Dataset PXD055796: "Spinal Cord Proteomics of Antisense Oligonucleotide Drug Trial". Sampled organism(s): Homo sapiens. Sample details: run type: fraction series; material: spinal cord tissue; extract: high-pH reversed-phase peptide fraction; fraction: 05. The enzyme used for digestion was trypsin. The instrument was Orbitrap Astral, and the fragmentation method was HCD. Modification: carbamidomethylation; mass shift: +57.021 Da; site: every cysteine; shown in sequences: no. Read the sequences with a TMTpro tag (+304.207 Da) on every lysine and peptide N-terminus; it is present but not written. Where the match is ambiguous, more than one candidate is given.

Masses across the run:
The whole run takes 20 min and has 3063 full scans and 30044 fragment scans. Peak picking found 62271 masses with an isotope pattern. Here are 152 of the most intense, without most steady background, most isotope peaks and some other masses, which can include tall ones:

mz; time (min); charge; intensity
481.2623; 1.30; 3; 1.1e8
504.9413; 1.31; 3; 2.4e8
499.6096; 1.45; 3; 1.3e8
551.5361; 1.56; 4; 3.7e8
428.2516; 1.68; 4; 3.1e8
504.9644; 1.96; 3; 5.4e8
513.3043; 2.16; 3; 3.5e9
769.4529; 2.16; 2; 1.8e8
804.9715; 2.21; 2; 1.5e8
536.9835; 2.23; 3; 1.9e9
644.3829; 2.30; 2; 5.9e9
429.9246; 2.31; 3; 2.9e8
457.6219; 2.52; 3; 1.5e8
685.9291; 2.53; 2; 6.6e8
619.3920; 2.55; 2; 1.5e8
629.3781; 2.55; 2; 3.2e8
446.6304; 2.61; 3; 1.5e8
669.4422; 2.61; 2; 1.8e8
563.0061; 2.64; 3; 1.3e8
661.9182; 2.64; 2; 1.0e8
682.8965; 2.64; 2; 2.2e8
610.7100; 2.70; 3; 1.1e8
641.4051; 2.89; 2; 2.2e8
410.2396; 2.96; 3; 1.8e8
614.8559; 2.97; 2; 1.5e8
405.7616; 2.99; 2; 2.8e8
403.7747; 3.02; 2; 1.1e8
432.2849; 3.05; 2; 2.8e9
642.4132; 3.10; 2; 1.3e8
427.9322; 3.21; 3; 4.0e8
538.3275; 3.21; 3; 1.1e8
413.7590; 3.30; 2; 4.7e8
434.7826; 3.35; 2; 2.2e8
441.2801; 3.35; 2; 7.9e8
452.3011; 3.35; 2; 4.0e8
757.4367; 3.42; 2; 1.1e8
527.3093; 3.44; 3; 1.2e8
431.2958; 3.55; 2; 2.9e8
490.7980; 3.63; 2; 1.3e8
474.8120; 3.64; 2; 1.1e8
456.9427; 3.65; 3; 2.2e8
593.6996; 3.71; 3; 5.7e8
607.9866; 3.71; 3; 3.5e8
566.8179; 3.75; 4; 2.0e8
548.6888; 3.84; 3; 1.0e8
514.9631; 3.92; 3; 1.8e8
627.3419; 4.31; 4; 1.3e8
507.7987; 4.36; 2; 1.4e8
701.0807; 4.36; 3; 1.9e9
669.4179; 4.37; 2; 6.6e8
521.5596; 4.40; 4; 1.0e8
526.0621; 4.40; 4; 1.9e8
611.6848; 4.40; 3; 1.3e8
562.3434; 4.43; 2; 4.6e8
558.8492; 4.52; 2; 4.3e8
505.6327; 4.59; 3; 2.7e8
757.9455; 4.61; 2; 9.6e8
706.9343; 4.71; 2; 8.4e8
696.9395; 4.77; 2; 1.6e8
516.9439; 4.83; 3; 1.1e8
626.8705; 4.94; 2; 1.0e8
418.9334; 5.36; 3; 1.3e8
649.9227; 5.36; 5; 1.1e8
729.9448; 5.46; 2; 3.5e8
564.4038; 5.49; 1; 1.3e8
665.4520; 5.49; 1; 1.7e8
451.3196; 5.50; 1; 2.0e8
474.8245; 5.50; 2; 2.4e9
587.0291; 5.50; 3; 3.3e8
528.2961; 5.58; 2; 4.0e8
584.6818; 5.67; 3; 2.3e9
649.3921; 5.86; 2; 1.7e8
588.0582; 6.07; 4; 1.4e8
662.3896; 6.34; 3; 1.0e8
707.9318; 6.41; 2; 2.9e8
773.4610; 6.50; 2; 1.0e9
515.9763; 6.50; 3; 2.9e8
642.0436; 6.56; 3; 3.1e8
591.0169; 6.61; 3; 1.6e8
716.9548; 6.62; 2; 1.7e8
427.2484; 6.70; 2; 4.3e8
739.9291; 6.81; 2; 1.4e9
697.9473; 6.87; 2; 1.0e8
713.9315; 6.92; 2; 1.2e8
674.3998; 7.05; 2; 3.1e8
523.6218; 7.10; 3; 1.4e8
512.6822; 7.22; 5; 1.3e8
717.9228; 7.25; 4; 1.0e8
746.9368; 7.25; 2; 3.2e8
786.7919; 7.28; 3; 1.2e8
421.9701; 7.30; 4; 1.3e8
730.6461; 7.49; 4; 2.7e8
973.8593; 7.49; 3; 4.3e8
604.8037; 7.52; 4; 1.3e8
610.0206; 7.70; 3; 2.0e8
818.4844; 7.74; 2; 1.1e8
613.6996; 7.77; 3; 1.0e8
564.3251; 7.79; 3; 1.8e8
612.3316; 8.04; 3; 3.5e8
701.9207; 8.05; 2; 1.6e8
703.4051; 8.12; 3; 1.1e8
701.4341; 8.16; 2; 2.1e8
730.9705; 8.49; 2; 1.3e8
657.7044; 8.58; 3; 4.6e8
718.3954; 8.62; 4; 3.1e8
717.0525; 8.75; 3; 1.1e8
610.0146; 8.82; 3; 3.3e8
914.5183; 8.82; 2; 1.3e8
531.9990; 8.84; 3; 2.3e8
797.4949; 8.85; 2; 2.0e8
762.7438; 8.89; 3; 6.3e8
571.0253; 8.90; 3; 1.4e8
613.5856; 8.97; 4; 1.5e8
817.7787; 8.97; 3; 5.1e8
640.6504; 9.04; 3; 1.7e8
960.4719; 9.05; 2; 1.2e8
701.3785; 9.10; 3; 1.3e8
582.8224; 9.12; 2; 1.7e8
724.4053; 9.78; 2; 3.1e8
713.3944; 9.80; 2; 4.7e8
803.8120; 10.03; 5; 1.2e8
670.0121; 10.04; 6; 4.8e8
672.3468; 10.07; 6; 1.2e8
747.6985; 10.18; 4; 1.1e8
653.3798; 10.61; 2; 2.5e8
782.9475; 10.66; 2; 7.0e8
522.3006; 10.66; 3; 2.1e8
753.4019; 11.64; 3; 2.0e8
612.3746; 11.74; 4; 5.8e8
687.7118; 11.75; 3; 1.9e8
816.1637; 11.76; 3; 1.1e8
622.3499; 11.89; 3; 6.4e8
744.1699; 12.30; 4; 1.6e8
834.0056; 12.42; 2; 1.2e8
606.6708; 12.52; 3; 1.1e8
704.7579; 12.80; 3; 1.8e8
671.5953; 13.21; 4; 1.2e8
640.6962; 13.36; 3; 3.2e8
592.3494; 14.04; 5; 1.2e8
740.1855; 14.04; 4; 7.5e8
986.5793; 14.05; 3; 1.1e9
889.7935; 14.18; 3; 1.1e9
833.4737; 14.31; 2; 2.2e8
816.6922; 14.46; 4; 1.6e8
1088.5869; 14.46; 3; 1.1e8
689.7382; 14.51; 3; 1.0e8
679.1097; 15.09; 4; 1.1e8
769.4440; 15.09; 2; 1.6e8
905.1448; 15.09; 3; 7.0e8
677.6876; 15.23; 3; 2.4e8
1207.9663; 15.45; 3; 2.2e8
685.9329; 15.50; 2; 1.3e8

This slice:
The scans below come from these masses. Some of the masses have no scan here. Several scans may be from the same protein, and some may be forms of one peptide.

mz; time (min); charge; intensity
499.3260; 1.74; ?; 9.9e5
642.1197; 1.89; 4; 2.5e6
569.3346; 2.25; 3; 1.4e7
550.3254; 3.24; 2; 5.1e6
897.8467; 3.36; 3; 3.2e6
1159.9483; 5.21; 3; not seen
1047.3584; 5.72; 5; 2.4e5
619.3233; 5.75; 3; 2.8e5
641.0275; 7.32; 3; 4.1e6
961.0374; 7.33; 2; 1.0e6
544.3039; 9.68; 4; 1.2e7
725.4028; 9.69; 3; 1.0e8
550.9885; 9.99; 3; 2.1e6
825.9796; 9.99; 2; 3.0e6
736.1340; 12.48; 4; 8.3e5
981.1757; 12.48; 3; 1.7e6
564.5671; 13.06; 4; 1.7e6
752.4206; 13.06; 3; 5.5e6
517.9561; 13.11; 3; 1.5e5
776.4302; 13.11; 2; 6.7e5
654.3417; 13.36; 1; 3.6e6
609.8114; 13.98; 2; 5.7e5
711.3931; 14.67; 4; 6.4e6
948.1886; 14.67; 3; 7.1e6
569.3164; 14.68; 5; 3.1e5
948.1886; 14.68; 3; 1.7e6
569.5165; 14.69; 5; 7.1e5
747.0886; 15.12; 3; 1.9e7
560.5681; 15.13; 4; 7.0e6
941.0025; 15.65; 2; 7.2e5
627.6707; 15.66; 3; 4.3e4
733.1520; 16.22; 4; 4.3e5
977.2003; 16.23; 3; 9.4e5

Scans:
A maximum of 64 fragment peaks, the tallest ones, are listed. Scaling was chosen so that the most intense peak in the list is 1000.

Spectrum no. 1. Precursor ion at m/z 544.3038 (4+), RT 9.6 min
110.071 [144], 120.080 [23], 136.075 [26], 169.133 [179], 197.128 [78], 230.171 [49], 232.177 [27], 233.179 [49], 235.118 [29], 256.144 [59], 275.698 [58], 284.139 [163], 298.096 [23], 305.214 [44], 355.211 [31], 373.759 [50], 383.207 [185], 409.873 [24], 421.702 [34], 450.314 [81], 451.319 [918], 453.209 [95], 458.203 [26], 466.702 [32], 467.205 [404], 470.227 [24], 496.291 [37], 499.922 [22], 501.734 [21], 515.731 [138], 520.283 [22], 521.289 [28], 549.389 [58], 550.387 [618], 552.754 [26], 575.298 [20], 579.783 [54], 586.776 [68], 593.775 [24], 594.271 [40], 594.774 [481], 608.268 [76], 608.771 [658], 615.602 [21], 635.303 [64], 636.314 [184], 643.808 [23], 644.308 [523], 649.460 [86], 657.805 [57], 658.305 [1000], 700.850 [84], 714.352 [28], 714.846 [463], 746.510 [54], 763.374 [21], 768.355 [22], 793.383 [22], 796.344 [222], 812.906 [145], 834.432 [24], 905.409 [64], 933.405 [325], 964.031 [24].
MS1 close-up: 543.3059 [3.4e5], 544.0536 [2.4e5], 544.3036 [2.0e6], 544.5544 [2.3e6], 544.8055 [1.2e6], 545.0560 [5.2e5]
Suggested sequence: TDDCHPWVLPVVK
Chance of being right: 99%
Peak assignments: 451.319 (y1) | 550.387 (y2) | 275.698 (y2++) | 649.460 (y3) | 746.510 (y4) | 373.759 (y4++) | 521.289 (b2) | 636.314 (b3) | 796.344 (b4) | 933.405 (b5) | 467.205 (b5++) | 515.731 (b6++) | 608.771 (b7++) | 658.305 (b8++) | 714.846 (b9++) | 763.374 (b10++) | 812.906 (b11++) | 458.203 (b5-H2O++) | 768.355 (a4) | 905.409 (a5) | 169.133 (int PV-CO) | 197.128 (int PV) | 235.118 (int HP) | 256.144 (int PW-CO) | 284.139 (int PW) | 298.096 (int CH) | 383.207 (int PWV) | 496.291 (int PWVL) | 110.071 (H immonium) | 305.214 (tag ion)

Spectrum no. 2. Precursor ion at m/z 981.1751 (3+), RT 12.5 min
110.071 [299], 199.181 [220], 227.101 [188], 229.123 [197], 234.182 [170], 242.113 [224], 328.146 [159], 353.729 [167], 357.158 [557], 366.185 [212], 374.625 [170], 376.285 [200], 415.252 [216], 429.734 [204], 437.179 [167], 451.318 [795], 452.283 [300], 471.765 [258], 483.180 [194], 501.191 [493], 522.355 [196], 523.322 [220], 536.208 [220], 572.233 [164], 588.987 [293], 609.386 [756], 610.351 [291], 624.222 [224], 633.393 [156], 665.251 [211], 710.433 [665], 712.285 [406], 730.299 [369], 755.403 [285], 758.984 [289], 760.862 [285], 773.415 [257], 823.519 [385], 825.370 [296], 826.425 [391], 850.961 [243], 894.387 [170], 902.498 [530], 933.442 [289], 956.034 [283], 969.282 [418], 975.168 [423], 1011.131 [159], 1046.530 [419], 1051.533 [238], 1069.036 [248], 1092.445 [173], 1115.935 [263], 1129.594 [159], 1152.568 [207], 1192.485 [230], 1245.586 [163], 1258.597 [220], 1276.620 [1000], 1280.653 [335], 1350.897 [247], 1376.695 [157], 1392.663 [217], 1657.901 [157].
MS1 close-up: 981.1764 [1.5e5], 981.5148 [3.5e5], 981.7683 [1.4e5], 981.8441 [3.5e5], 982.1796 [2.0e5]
Suggested sequence: FASYCLTEPGSGSDAASLLTSAK
Chance of being right: 99%
Peak assignments: 451.318 (y1) | 522.355 (y2) | 609.386 (y3) | 710.433 (y4) | 823.519 (y5) | 452.283 (b1) | 523.322 (b2) | 610.351 (b3) | 773.415 (b4) | 933.442 (b5) | 1046.530 (b6) | 1276.620 (b8) | 755.403 (b4-H2O) | 1258.597 (b8-H2O) | 975.168 (prec-H2O+++) | 242.113 (int PGS) | 415.252 (int SLLT) | 501.191 (int PGSGSD)

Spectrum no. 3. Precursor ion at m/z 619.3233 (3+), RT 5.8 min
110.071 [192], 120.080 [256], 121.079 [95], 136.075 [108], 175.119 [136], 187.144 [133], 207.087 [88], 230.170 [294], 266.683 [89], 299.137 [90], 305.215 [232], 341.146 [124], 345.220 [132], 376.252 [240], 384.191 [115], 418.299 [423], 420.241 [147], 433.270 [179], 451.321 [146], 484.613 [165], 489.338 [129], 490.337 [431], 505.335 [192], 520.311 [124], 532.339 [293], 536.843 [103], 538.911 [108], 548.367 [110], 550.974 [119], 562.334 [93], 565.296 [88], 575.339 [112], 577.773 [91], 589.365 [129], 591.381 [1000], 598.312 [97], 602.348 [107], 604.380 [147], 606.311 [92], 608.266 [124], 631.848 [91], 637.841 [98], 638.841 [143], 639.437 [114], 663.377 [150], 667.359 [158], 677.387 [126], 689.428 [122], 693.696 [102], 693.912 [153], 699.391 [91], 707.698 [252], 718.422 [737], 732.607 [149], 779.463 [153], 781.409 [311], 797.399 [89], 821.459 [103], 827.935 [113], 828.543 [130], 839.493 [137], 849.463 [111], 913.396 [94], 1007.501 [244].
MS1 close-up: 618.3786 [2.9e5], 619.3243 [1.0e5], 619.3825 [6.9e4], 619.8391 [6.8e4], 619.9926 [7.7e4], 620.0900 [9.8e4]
Suggested sequence: LWNMPENNGLHAR
Chance of being right: 99%
Peak assignments: 175.119 (y1) | 667.359 (y6) | 781.409 (y7) | 1007.501 (y9) | 418.299 (b1) | 604.380 (b2) | 718.422 (b3) | 849.463 (b4) | 797.399 (b11-NH3++) | 341.146 (int PEN) | 110.071 (H immonium) | 305.215 (tag ion)

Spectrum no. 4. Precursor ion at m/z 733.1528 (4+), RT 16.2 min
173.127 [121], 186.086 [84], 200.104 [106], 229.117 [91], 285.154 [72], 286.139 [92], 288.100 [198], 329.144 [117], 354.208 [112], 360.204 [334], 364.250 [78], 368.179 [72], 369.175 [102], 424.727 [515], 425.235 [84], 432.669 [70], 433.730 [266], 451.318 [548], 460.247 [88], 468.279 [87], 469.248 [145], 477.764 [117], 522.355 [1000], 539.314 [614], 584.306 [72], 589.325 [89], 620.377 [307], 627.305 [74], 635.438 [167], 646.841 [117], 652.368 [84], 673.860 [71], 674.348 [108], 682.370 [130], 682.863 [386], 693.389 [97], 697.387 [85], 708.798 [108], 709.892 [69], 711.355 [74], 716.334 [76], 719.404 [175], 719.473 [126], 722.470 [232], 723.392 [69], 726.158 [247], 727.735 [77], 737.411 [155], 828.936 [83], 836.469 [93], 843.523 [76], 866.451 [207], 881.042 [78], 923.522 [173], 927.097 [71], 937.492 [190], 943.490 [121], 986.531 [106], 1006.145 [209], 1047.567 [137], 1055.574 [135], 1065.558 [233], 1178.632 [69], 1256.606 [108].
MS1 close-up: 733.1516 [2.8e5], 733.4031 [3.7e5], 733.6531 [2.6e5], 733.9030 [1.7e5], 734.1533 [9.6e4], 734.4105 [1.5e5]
Suggested sequence: YAPTEAQLNAVDALIDSMSLAK
Chance of being right: 99%
Peak assignments: 451.318 (y1) | 522.355 (y2) | 635.438 (y3) | 722.470 (y4) | 1055.574 (y7) | 468.279 (b1) | 539.314 (b2) | 737.411 (b4) | 866.451 (b5) | 937.492 (b6) | 1065.558 (b7) | 1178.632 (b8) | 923.522 (y6-NH3) | 719.404 (b4-H2O) | 285.154 (int NAV) | 286.139 (int AVD) | 329.144 (int EAQ)

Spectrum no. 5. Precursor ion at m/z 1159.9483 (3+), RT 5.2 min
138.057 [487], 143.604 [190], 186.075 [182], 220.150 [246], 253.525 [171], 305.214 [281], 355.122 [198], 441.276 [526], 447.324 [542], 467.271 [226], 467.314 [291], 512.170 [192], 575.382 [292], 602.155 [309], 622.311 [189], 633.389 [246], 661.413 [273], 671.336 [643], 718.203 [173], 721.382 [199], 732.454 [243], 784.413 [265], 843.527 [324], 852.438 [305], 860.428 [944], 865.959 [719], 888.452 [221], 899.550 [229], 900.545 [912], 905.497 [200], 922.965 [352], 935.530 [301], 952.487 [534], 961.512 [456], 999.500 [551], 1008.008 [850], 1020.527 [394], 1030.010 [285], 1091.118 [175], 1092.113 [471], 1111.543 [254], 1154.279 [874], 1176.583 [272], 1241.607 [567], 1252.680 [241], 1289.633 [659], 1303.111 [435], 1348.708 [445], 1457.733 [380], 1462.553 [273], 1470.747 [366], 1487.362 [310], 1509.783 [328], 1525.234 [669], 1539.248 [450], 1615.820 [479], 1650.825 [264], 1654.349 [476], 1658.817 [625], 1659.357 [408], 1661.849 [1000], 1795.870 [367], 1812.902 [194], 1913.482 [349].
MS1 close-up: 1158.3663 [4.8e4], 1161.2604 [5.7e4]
Suggested sequence: GLTGPIGPP(+15.99)GPAGAP(+15.99)GDKGESGPSGPAGPTGAR
Chance of being right: 30%
Could also be: another sequence or form [70%]
Peak assignments: 1111.543 (y13) | 922.965 (y17++) | 1008.008 (y19++) | 1289.633 (y26++) | 633.389 (b4) | 843.527 (b6) | 900.545 (b7) | 1091.118 (b18++) | 852.438 (y10-H2O) | 999.500 (y19-NH3++) | 447.324 (a2) | 1154.279 (prec-NH3+++) | 305.214 (tag ion)

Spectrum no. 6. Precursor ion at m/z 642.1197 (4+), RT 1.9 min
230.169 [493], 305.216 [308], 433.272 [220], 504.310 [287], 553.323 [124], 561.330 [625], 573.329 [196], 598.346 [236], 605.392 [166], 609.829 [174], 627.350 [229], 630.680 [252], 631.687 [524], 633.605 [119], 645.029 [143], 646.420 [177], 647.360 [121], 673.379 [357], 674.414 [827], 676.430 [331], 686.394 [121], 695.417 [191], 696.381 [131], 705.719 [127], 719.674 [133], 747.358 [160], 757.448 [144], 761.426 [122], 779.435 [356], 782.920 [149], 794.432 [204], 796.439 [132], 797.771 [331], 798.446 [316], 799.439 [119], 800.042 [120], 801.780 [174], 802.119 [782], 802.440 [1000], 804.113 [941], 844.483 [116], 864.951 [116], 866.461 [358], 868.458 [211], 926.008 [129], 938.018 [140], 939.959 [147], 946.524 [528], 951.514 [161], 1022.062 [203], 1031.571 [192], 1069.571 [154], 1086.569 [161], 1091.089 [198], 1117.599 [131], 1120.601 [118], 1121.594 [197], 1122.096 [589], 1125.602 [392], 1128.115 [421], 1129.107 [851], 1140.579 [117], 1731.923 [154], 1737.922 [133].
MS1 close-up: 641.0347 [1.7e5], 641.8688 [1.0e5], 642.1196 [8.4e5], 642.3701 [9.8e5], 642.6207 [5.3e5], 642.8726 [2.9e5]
Suggested sequence: GAAGLP(+15.99)GP(+15.99)KGDRGDAGPK
Chance of being right: 75%
Could also be: another sequence or form [25%]
Peak assignments: 605.392 (y3) | 676.430 (y4) | 946.524 (y13++) | 1031.571 (y15++) | 433.272 (b2) | 504.310 (b3) | 561.330 (b4) | 674.414 (b5) | 844.483 (b7) | 695.417 (b9++) | 573.329 (b12+++) | 630.680 (b14+++) | 705.719 (b17+++) | 938.018 (y13-NH3++) | 646.420 (a5) | 305.216 (tag ion)

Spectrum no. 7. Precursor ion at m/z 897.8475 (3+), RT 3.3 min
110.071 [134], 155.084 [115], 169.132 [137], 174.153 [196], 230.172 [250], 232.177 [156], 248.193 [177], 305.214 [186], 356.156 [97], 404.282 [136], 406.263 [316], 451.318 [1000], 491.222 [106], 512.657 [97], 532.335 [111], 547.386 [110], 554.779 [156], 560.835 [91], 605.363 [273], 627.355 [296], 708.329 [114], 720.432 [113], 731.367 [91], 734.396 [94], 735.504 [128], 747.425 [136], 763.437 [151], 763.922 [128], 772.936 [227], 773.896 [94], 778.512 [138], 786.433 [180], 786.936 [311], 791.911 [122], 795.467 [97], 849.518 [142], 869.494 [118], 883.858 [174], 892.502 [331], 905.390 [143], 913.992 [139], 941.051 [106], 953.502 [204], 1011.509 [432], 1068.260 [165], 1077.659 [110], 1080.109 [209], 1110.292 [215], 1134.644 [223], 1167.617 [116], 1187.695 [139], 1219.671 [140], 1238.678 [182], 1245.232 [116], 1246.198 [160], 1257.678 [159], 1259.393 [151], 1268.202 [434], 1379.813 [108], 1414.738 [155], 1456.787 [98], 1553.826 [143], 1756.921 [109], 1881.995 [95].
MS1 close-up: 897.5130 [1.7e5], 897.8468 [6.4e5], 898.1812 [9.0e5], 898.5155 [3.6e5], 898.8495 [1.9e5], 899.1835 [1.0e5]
Suggested sequence: TQAYQDQ(+0.98)KPGTSGLRK
Chance of being right: 30%
Could also be: TQAYQDQKPGTSGLRK selected as M+1 [5%]; another sequence or form [65%]
Peak assignments (first sequence): 451.318 (y1) | 406.263 (b1) | 605.363 (b3) | 1011.509 (b6) | 786.936 (b8++) | 1134.644 (y15-H2O++) | 305.214 (tag ion)

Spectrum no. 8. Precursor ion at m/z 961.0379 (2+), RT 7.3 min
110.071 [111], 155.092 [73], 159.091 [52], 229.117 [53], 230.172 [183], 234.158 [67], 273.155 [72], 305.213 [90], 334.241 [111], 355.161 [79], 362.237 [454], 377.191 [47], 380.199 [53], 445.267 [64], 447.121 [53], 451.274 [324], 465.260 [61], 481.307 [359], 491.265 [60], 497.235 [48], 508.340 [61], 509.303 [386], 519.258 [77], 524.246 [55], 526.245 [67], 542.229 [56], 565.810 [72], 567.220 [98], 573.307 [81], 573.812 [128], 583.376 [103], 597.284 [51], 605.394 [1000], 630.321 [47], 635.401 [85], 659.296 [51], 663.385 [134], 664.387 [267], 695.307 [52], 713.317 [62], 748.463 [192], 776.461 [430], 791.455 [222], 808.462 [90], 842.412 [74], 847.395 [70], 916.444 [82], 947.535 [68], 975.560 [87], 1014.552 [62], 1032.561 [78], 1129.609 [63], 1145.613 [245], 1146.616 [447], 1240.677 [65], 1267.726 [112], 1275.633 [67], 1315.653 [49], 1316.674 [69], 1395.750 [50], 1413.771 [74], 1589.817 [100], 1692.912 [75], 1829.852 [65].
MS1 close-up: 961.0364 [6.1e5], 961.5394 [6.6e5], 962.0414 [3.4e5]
Suggested sequence: GFPGLP(+15.99)GPSGEPGK
Chance of being right: 90%
Peak assignments: 508.340 (y2) | 605.394 (y3) | 791.455 (y5) | 1032.561 (y8) | 1145.613 (y9) | 573.307 (y9++) | 362.237 (b1) | 509.303 (b2) | 663.385 (b4) | 776.461 (b5) | 1316.674 (b11) | 1014.552 (y8-H2O) | 1240.677 (y10-H2O) | 334.241 (a1) | 481.307 (a2) | 748.463 (a5) | 355.161 (int P(+15.99)GPS) | 305.213 (tag ion)

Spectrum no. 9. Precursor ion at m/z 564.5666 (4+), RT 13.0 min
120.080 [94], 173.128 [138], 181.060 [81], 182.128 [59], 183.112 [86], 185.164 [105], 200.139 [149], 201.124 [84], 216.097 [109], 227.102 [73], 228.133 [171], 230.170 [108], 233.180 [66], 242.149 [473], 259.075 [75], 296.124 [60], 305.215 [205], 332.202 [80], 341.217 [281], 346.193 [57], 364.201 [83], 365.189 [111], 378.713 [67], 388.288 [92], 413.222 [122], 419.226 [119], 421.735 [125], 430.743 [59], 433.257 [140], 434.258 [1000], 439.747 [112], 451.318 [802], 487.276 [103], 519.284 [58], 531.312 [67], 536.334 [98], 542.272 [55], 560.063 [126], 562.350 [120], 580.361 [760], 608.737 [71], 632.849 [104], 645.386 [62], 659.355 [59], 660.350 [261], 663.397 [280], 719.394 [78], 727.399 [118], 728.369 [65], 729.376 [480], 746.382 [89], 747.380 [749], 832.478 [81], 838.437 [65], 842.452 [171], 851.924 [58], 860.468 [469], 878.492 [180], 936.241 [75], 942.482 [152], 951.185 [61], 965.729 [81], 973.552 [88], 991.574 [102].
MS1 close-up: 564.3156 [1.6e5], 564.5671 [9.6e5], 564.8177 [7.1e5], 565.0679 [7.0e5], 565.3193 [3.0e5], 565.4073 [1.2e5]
Suggested sequence: EPESILQVLSQM(+15.99)EK
Chance of being right: 99%
Peak assignments: 451.318 (y1) | 580.361 (y2) | 727.399 (y3) | 364.201 (y3++) | 942.482 (y5) | 434.258 (b1) | 531.312 (b2) | 660.350 (b3) | 747.380 (b4) | 860.468 (b5) | 973.552 (b6) | 562.350 (y2-H2O) | 663.397 (y3-CH4SO) | 332.202 (y3-CH4SO++) | 838.437 (y4-NH3) | 419.226 (y4-H2O++) | 878.492 (y5-CH4SO) | 991.574 (y6-CH4SO) | 519.284 (y6-H2O++) | 632.849 (y8-H2O++) | 729.376 (b4-H2O) | 842.452 (b5-H2O) | 832.478 (a5) | 560.063 (prec-H2O++++) | 173.128 (int SI-CO) | 183.112 (int SI-H2O) | 200.139 (int QV-CO) | 201.124 (int SI) | 216.097 (int SQ) | 227.102 (int PE) | 228.133 (int QV) | 242.149 (int LQ) | 341.217 (int LQV) | 305.215 (tag ion)

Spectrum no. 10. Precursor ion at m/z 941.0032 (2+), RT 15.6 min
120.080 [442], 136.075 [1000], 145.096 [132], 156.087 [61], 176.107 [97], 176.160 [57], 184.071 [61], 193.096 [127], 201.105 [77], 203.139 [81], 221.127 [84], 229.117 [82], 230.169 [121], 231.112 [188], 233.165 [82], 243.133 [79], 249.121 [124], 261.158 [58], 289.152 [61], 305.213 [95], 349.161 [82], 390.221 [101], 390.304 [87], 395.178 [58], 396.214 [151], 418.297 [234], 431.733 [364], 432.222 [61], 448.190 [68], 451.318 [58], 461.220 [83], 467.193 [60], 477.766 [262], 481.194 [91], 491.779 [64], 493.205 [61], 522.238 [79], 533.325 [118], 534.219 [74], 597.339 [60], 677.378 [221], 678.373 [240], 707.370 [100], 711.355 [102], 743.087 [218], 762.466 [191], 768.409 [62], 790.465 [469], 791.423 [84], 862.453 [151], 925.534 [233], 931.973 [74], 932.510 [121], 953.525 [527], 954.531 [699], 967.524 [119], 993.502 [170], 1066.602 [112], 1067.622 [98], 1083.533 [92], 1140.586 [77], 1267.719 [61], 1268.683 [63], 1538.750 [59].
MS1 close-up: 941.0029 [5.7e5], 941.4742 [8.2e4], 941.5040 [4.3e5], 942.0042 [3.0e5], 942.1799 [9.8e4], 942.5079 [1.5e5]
Suggested sequence: IDSGLYLGSGYFTAI
Chance of being right: 99%
Peak assignments: 203.139 (y2) | 418.297 (b1) | 533.325 (b2) | 677.378 (b4) | 790.465 (b5) | 953.525 (b6) | 1066.602 (b7) | 390.304 (a1) | 762.466 (a5) | 925.534 (a6) | 120.080 (F immonium) | 136.075 (Y immonium) | 305.213 (tag ion)

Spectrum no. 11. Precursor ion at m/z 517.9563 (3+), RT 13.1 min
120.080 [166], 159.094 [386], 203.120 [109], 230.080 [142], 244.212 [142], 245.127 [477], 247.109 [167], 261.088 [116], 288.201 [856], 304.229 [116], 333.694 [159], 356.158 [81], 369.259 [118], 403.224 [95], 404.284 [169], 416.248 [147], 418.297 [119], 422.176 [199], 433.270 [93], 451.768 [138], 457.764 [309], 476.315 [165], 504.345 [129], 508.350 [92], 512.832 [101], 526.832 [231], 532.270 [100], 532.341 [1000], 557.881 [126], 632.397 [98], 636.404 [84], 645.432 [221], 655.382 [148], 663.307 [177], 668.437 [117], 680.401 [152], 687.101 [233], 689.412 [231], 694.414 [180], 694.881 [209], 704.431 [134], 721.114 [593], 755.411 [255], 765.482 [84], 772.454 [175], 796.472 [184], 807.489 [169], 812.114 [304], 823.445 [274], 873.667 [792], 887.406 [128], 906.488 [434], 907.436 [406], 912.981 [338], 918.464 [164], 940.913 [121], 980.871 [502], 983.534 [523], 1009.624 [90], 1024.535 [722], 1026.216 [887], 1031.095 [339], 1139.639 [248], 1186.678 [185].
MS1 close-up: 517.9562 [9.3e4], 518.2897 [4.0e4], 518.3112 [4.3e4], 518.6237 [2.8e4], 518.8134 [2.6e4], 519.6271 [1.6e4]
Suggested sequence: VQLPFMEDLR
Chance of being right: 99%
Peak assignments: 288.201 (y2) | 403.224 (y3) | 532.270 (y4) | 663.307 (y5) | 907.436 (y7) | 404.284 (b1) | 532.341 (b2) | 645.432 (b3) | 504.345 (a2) | 120.080 (F immonium)

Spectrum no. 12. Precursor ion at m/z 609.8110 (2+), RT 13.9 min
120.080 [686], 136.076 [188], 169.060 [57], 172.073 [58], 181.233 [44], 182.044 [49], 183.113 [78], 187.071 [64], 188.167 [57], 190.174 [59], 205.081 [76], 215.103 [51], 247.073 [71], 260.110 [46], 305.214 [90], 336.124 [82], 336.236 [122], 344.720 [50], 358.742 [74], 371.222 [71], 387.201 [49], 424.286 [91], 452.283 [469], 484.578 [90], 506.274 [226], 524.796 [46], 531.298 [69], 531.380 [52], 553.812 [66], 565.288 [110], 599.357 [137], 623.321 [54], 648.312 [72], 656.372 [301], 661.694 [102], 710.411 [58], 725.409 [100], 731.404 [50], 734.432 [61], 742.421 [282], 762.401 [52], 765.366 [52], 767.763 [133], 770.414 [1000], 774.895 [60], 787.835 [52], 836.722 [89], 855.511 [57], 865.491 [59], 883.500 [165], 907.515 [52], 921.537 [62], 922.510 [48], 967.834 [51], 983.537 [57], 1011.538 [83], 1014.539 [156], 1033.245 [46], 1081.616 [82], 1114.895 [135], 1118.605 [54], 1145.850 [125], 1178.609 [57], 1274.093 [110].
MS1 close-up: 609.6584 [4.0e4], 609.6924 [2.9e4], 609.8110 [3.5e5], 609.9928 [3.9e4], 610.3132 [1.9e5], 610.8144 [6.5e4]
Suggested sequence: FFGNLMDA
Chance of being right: 98%
Peak assignments: 205.081 (y2) | 336.124 (y3) | 452.283 (b1) | 599.357 (b2) | 656.372 (b3) | 770.414 (b4) | 883.500 (b5) | 1014.539 (b6) | 187.071 (y2-H2O) | 865.491 (b5-H2O) | 424.286 (a1) | 742.421 (a4) | 172.073 (int GN) | 247.073 (int MD) | 120.080 (F immonium) | 305.214 (tag ion)

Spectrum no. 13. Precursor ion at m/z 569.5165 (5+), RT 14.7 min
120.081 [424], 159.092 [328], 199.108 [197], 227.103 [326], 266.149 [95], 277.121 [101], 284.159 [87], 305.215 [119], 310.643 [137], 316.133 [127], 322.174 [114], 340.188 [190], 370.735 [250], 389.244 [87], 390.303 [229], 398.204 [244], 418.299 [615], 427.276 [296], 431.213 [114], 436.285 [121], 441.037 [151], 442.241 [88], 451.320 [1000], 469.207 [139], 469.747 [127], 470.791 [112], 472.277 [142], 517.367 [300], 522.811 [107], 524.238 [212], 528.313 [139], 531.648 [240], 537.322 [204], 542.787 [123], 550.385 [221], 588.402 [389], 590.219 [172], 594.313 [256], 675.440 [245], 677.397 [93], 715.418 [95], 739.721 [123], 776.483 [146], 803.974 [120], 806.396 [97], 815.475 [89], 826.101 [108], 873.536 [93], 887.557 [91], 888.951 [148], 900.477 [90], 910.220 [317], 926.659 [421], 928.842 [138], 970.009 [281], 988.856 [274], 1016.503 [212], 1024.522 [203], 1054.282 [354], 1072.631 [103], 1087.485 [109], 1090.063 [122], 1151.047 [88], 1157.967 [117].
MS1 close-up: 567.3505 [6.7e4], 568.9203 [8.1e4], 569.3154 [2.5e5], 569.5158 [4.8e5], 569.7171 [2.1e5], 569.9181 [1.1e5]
Suggested sequence: IVASTLSNPELFEEWTGNVK selected as M+1
Chance of being right: 90%
Peak assignments: 451.320 (y1) | 550.385 (y2) | 418.299 (b1) | 517.367 (b2) | 588.402 (b3) | 675.440 (b4) | 776.483 (b5) | 1072.631 (b8-H2O) | 390.303 (a1) | 322.174 (int PEL-H2O) | 340.188 (int PEL) | 120.081 (F immonium) | 159.092 (W immonium) | 305.215 (tag ion)

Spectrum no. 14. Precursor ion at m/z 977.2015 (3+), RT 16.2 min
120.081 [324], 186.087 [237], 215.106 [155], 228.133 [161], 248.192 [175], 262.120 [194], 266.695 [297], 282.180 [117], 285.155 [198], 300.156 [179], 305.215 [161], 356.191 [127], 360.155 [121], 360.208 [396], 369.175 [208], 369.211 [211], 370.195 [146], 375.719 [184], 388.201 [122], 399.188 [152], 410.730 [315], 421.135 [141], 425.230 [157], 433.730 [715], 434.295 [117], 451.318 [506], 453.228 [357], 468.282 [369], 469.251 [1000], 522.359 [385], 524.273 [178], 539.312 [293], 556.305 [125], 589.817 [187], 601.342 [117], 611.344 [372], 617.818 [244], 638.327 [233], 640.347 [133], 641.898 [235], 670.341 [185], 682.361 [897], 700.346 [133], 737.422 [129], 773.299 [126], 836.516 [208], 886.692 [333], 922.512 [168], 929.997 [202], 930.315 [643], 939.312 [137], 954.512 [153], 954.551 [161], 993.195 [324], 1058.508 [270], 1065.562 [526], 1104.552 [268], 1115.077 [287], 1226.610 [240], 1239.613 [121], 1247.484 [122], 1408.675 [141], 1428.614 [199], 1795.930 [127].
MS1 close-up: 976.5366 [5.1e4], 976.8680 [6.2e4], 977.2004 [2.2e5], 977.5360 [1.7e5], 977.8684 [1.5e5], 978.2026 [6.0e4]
The same neutral mass as scan 4, at another charge and at about the same time. Recurring here: that scan's b1, b2, b4, b7, y1 and y2.
Suggested sequence: YAPTEAQLNAVDALIDSMSLAK
Chance of being right: 90%
Peak assignments: 451.318 (y1) | 522.359 (y2) | 468.282 (b1) | 539.312 (b2) | 737.422 (b4) | 1065.562 (b7) | 434.295 (y1-NH3) | 305.215 (tag ion)

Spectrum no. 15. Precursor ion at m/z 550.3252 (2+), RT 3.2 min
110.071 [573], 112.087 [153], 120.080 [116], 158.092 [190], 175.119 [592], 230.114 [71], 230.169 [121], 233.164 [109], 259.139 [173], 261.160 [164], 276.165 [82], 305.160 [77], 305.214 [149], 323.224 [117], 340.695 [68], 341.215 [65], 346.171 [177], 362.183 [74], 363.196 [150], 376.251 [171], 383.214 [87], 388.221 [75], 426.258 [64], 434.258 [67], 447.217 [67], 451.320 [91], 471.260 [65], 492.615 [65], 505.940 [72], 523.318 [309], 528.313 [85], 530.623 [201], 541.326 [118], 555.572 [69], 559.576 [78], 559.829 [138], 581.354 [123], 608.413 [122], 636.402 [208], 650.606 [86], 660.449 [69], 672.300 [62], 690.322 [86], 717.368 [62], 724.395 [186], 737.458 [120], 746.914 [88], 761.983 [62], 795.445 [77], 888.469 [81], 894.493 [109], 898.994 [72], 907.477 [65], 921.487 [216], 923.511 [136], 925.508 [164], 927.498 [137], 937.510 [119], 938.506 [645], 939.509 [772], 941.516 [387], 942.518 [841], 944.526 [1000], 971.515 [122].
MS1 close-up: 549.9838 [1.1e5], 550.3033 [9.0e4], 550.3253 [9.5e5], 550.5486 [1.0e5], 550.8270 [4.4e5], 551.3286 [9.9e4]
Suggested sequence: AFITSTR
Chance of being right: 99%
Peak assignments: 175.119 (y1) | 276.165 (y2) | 363.196 (y3) | 724.395 (y6) | 376.251 (b1) | 523.318 (b2) | 636.402 (b3) | 158.092 (y1-NH3) | 259.139 (y2-NH3) | 346.171 (y3-NH3) | 447.217 (y4-NH3) | 608.413 (a3) | 112.087 (R-NH3 immonium) | 120.080 (F immonium) | 305.214 (tag ion)

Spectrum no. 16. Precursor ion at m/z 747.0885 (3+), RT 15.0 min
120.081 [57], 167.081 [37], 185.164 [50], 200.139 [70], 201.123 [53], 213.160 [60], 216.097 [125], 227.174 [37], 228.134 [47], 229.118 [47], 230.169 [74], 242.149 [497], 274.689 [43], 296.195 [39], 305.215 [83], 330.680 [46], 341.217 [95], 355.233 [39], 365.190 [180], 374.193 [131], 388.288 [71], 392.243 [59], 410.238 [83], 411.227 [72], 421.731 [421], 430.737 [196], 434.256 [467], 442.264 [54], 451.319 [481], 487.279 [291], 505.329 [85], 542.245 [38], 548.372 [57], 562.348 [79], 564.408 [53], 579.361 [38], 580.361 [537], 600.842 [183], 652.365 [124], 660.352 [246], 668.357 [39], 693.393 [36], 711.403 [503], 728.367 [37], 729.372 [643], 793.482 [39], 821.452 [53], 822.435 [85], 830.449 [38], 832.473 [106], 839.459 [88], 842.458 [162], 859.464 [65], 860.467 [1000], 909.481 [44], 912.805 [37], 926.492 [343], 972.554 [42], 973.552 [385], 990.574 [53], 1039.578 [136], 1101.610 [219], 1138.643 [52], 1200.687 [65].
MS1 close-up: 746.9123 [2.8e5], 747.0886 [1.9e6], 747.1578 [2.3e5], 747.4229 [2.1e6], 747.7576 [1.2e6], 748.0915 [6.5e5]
Against scan 9, this peptide measures about 15.99 Da lighter. The peaks in common include that scan's b1, b3, b5, b6, y1 and y2. Shifted by that mass: scan 9's y3 to 711.403, y5 to 926.492.
Suggested sequence: EPESILQVLSQMEK
Chance of being right: 99%
Peak assignments: 451.319 (y1) | 580.361 (y2) | 711.403 (y3) | 839.459 (y4) | 926.492 (y5) | 1039.578 (y6) | 1138.643 (y7) | 434.256 (b1) | 660.352 (b3) | 860.467 (b5) | 973.552 (b6) | 1101.610 (b7) | 1200.687 (b8) | 562.348 (y2-H2O) | 693.393 (y3-H2O) | 821.452 (y4-H2O) | 822.435 (y4-NH3) | 411.227 (y4-H2O++) | 729.372 (b4-H2O) | 842.458 (b5-H2O) | 832.473 (a5) | 185.164 (int VL-CO) | 200.139 (int QV-CO) | 201.123 (int SI) | 213.160 (int VL) | 216.097 (int SQ) | 227.174 (int IL) | 228.134 (int QV) | 242.149 (int LQ) | 341.217 (int LQV) | 355.233 (int ILQ) | 442.264 (int SILQ) | 668.357 (int PESILQ) | 305.215 (tag ion)

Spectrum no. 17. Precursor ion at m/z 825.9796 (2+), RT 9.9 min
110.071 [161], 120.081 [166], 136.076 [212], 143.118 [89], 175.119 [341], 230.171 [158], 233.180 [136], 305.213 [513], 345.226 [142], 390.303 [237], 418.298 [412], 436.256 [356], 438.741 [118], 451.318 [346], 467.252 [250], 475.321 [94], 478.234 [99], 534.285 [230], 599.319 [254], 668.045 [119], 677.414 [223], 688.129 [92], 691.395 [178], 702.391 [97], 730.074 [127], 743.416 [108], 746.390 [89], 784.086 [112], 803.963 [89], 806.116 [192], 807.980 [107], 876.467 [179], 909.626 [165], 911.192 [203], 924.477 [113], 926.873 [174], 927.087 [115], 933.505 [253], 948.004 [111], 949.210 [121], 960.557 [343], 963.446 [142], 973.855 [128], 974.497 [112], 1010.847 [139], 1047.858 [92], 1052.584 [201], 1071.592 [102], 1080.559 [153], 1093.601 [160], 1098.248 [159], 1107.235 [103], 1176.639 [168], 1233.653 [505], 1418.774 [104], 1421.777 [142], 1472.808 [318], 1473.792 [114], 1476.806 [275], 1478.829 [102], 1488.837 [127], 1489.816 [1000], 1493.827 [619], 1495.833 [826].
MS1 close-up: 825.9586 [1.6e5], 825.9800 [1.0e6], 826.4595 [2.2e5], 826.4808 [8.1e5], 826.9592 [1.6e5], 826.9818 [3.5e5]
Suggested sequence: IGSEGQGFLIAVR
Chance of being right: 99%
Peak assignments: 175.119 (y1) | 345.226 (y3) | 960.557 (y9) | 1176.639 (y11) | 1233.653 (y12) | 418.298 (b1) | 475.321 (b2) | 691.395 (b4) | 876.467 (b6) | 933.505 (b7) | 1080.559 (b8) | 1071.592 (y10-H2O) | 390.303 (a1) | 120.081 (F immonium) | 305.213 (tag ion)

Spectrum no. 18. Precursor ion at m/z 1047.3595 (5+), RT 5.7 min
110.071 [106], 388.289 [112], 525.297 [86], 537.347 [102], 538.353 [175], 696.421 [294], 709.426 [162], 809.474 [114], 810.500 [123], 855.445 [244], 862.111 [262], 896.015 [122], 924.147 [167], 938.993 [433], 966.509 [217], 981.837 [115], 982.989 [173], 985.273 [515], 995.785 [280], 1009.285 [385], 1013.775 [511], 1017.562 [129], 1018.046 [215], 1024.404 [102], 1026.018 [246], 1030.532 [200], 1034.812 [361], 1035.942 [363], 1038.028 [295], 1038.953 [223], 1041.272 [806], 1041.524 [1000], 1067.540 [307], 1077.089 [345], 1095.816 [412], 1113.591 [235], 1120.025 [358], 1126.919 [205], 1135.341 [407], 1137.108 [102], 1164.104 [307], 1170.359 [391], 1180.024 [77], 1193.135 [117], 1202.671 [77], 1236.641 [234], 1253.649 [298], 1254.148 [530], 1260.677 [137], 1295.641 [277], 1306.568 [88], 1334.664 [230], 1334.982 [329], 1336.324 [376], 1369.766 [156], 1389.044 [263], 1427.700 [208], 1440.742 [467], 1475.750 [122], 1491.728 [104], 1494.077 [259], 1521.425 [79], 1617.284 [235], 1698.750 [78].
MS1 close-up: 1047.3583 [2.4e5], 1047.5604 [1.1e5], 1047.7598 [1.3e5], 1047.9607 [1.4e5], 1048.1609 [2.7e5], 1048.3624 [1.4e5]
Suggested sequence: no peptide assigned

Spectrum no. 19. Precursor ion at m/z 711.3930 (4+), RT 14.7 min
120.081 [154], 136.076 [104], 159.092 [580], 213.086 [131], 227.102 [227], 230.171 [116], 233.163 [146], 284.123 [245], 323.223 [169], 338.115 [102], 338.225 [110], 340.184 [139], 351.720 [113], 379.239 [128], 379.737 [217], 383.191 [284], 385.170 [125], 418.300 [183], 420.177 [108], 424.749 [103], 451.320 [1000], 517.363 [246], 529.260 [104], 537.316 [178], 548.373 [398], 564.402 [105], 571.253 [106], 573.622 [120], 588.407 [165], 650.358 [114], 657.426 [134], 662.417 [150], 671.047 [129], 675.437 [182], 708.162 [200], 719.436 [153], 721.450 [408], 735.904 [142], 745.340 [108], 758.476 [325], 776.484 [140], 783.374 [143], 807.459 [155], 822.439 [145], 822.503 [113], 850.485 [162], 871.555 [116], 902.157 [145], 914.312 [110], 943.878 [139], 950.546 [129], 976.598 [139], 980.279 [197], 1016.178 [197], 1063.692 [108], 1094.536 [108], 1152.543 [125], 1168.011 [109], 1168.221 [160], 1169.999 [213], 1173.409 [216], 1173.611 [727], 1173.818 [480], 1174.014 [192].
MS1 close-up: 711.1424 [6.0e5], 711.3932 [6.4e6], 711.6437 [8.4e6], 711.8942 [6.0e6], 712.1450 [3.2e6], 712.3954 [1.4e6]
Suggested sequence: IVASTLSNPELFEEWTGNVK
Chance of being right: 90%
Peak assignments: 451.320 (y1) | 721.450 (y4) | 822.503 (y5) | 418.300 (b1) | 517.363 (b2) | 588.407 (b3) | 675.437 (b4) | 776.484 (b5) | 976.598 (b7) | 657.426 (b4-H2O) | 758.476 (b5-H2O) | 871.555 (b6-H2O) | 340.184 (int PEL) | 745.340 (int PELFEE) | 120.081 (F immonium) | 159.092 (W immonium)

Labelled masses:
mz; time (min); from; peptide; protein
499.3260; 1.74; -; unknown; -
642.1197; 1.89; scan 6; GAAGLP(+15.99)GP(+15.99)KGDRGDAGPK (uncertain); COL1A1, if the peptide is right
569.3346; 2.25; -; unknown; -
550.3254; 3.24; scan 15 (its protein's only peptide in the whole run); AFITSTR; STX6 (rests on one peptide)
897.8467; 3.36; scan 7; TQAYQDQ(+0.98)KPGTSGLRK (only a guess); PGM1, if the peptide is right
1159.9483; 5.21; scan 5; GLTGPIGPP(+15.99)GPAGAP(+15.99)GDKGESGPSGPAGPTGAR (only a guess); COL1A1, if the peptide is right
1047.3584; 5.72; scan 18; unknown; -
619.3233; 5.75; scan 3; LWNMPENNGLHAR; DBR1
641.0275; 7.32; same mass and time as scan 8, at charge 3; GFPGLP(+15.99)GPSGEPGK; COL1A1 (or a close relative)
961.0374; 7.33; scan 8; GFPGLP(+15.99)GPSGEPGK; COL1A1 (or a close relative)
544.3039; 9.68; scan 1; TDDCHPWVLPVVK; GOT1
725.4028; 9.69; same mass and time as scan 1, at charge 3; TDDCHPWVLPVVK; GOT1
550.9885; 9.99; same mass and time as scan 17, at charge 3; IGSEGQGFLIAVR; ACAD8
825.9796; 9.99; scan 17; IGSEGQGFLIAVR; ACAD8
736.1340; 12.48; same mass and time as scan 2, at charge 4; FASYCLTEPGSGSDAASLLTSAK; ACAD8
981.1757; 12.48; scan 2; FASYCLTEPGSGSDAASLLTSAK; ACAD8
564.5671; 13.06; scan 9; EPESILQVLSQM(+15.99)EK; GOT1
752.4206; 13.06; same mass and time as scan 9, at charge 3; EPESILQVLSQM(+15.99)EK; GOT1
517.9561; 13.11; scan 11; VQLPFMEDLR; XRCC5
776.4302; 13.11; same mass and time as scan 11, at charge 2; VQLPFMEDLR; XRCC5
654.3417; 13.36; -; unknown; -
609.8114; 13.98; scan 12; FFGNLMDA; PGM1
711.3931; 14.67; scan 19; IVASTLSNPELFEEWTGNVK; GOT1
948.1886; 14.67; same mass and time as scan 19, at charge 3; IVASTLSNPELFEEWTGNVK; GOT1
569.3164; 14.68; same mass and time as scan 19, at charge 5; IVASTLSNPELFEEWTGNVK; GOT1
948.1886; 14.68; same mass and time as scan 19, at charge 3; IVASTLSNPELFEEWTGNVK; GOT1
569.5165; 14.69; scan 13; IVASTLSNPELFEEWTGNVK selected as M+1; GOT1
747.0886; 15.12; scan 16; EPESILQVLSQMEK; GOT1
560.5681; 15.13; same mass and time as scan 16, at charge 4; EPESILQVLSQMEK; GOT1
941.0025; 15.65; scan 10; IDSGLYLGSGYFTAI; LTF
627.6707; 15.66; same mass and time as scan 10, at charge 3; IDSGLYLGSGYFTAI; LTF
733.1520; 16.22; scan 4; YAPTEAQLNAVDALIDSMSLAK; XRCC5
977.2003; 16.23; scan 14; YAPTEAQLNAVDALIDSMSLAK; XRCC5

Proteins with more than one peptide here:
- Scans 1, 9, 13, 16 and 19: 3 peptides of Aspartate aminotransferase, cytoplasmic (GOT1, P17174). These scans cover residues 43-55, 277-290 and 306-325 of its 413 residues.
- Scans 2 and 17: 2 peptides of Isobutyryl-CoA dehydrogenase, mitochondrial (ACAD8, Q9UKU7). These scans cover residues 155-177 and 259-271 of its 415 residues.
- Scans 4, 11 and 14: 2 peptides of X-ray repair cross-complementing protein 5 (XRCC5, P13010). These scans cover residues 422-431 and 444-465 of its 732 residues.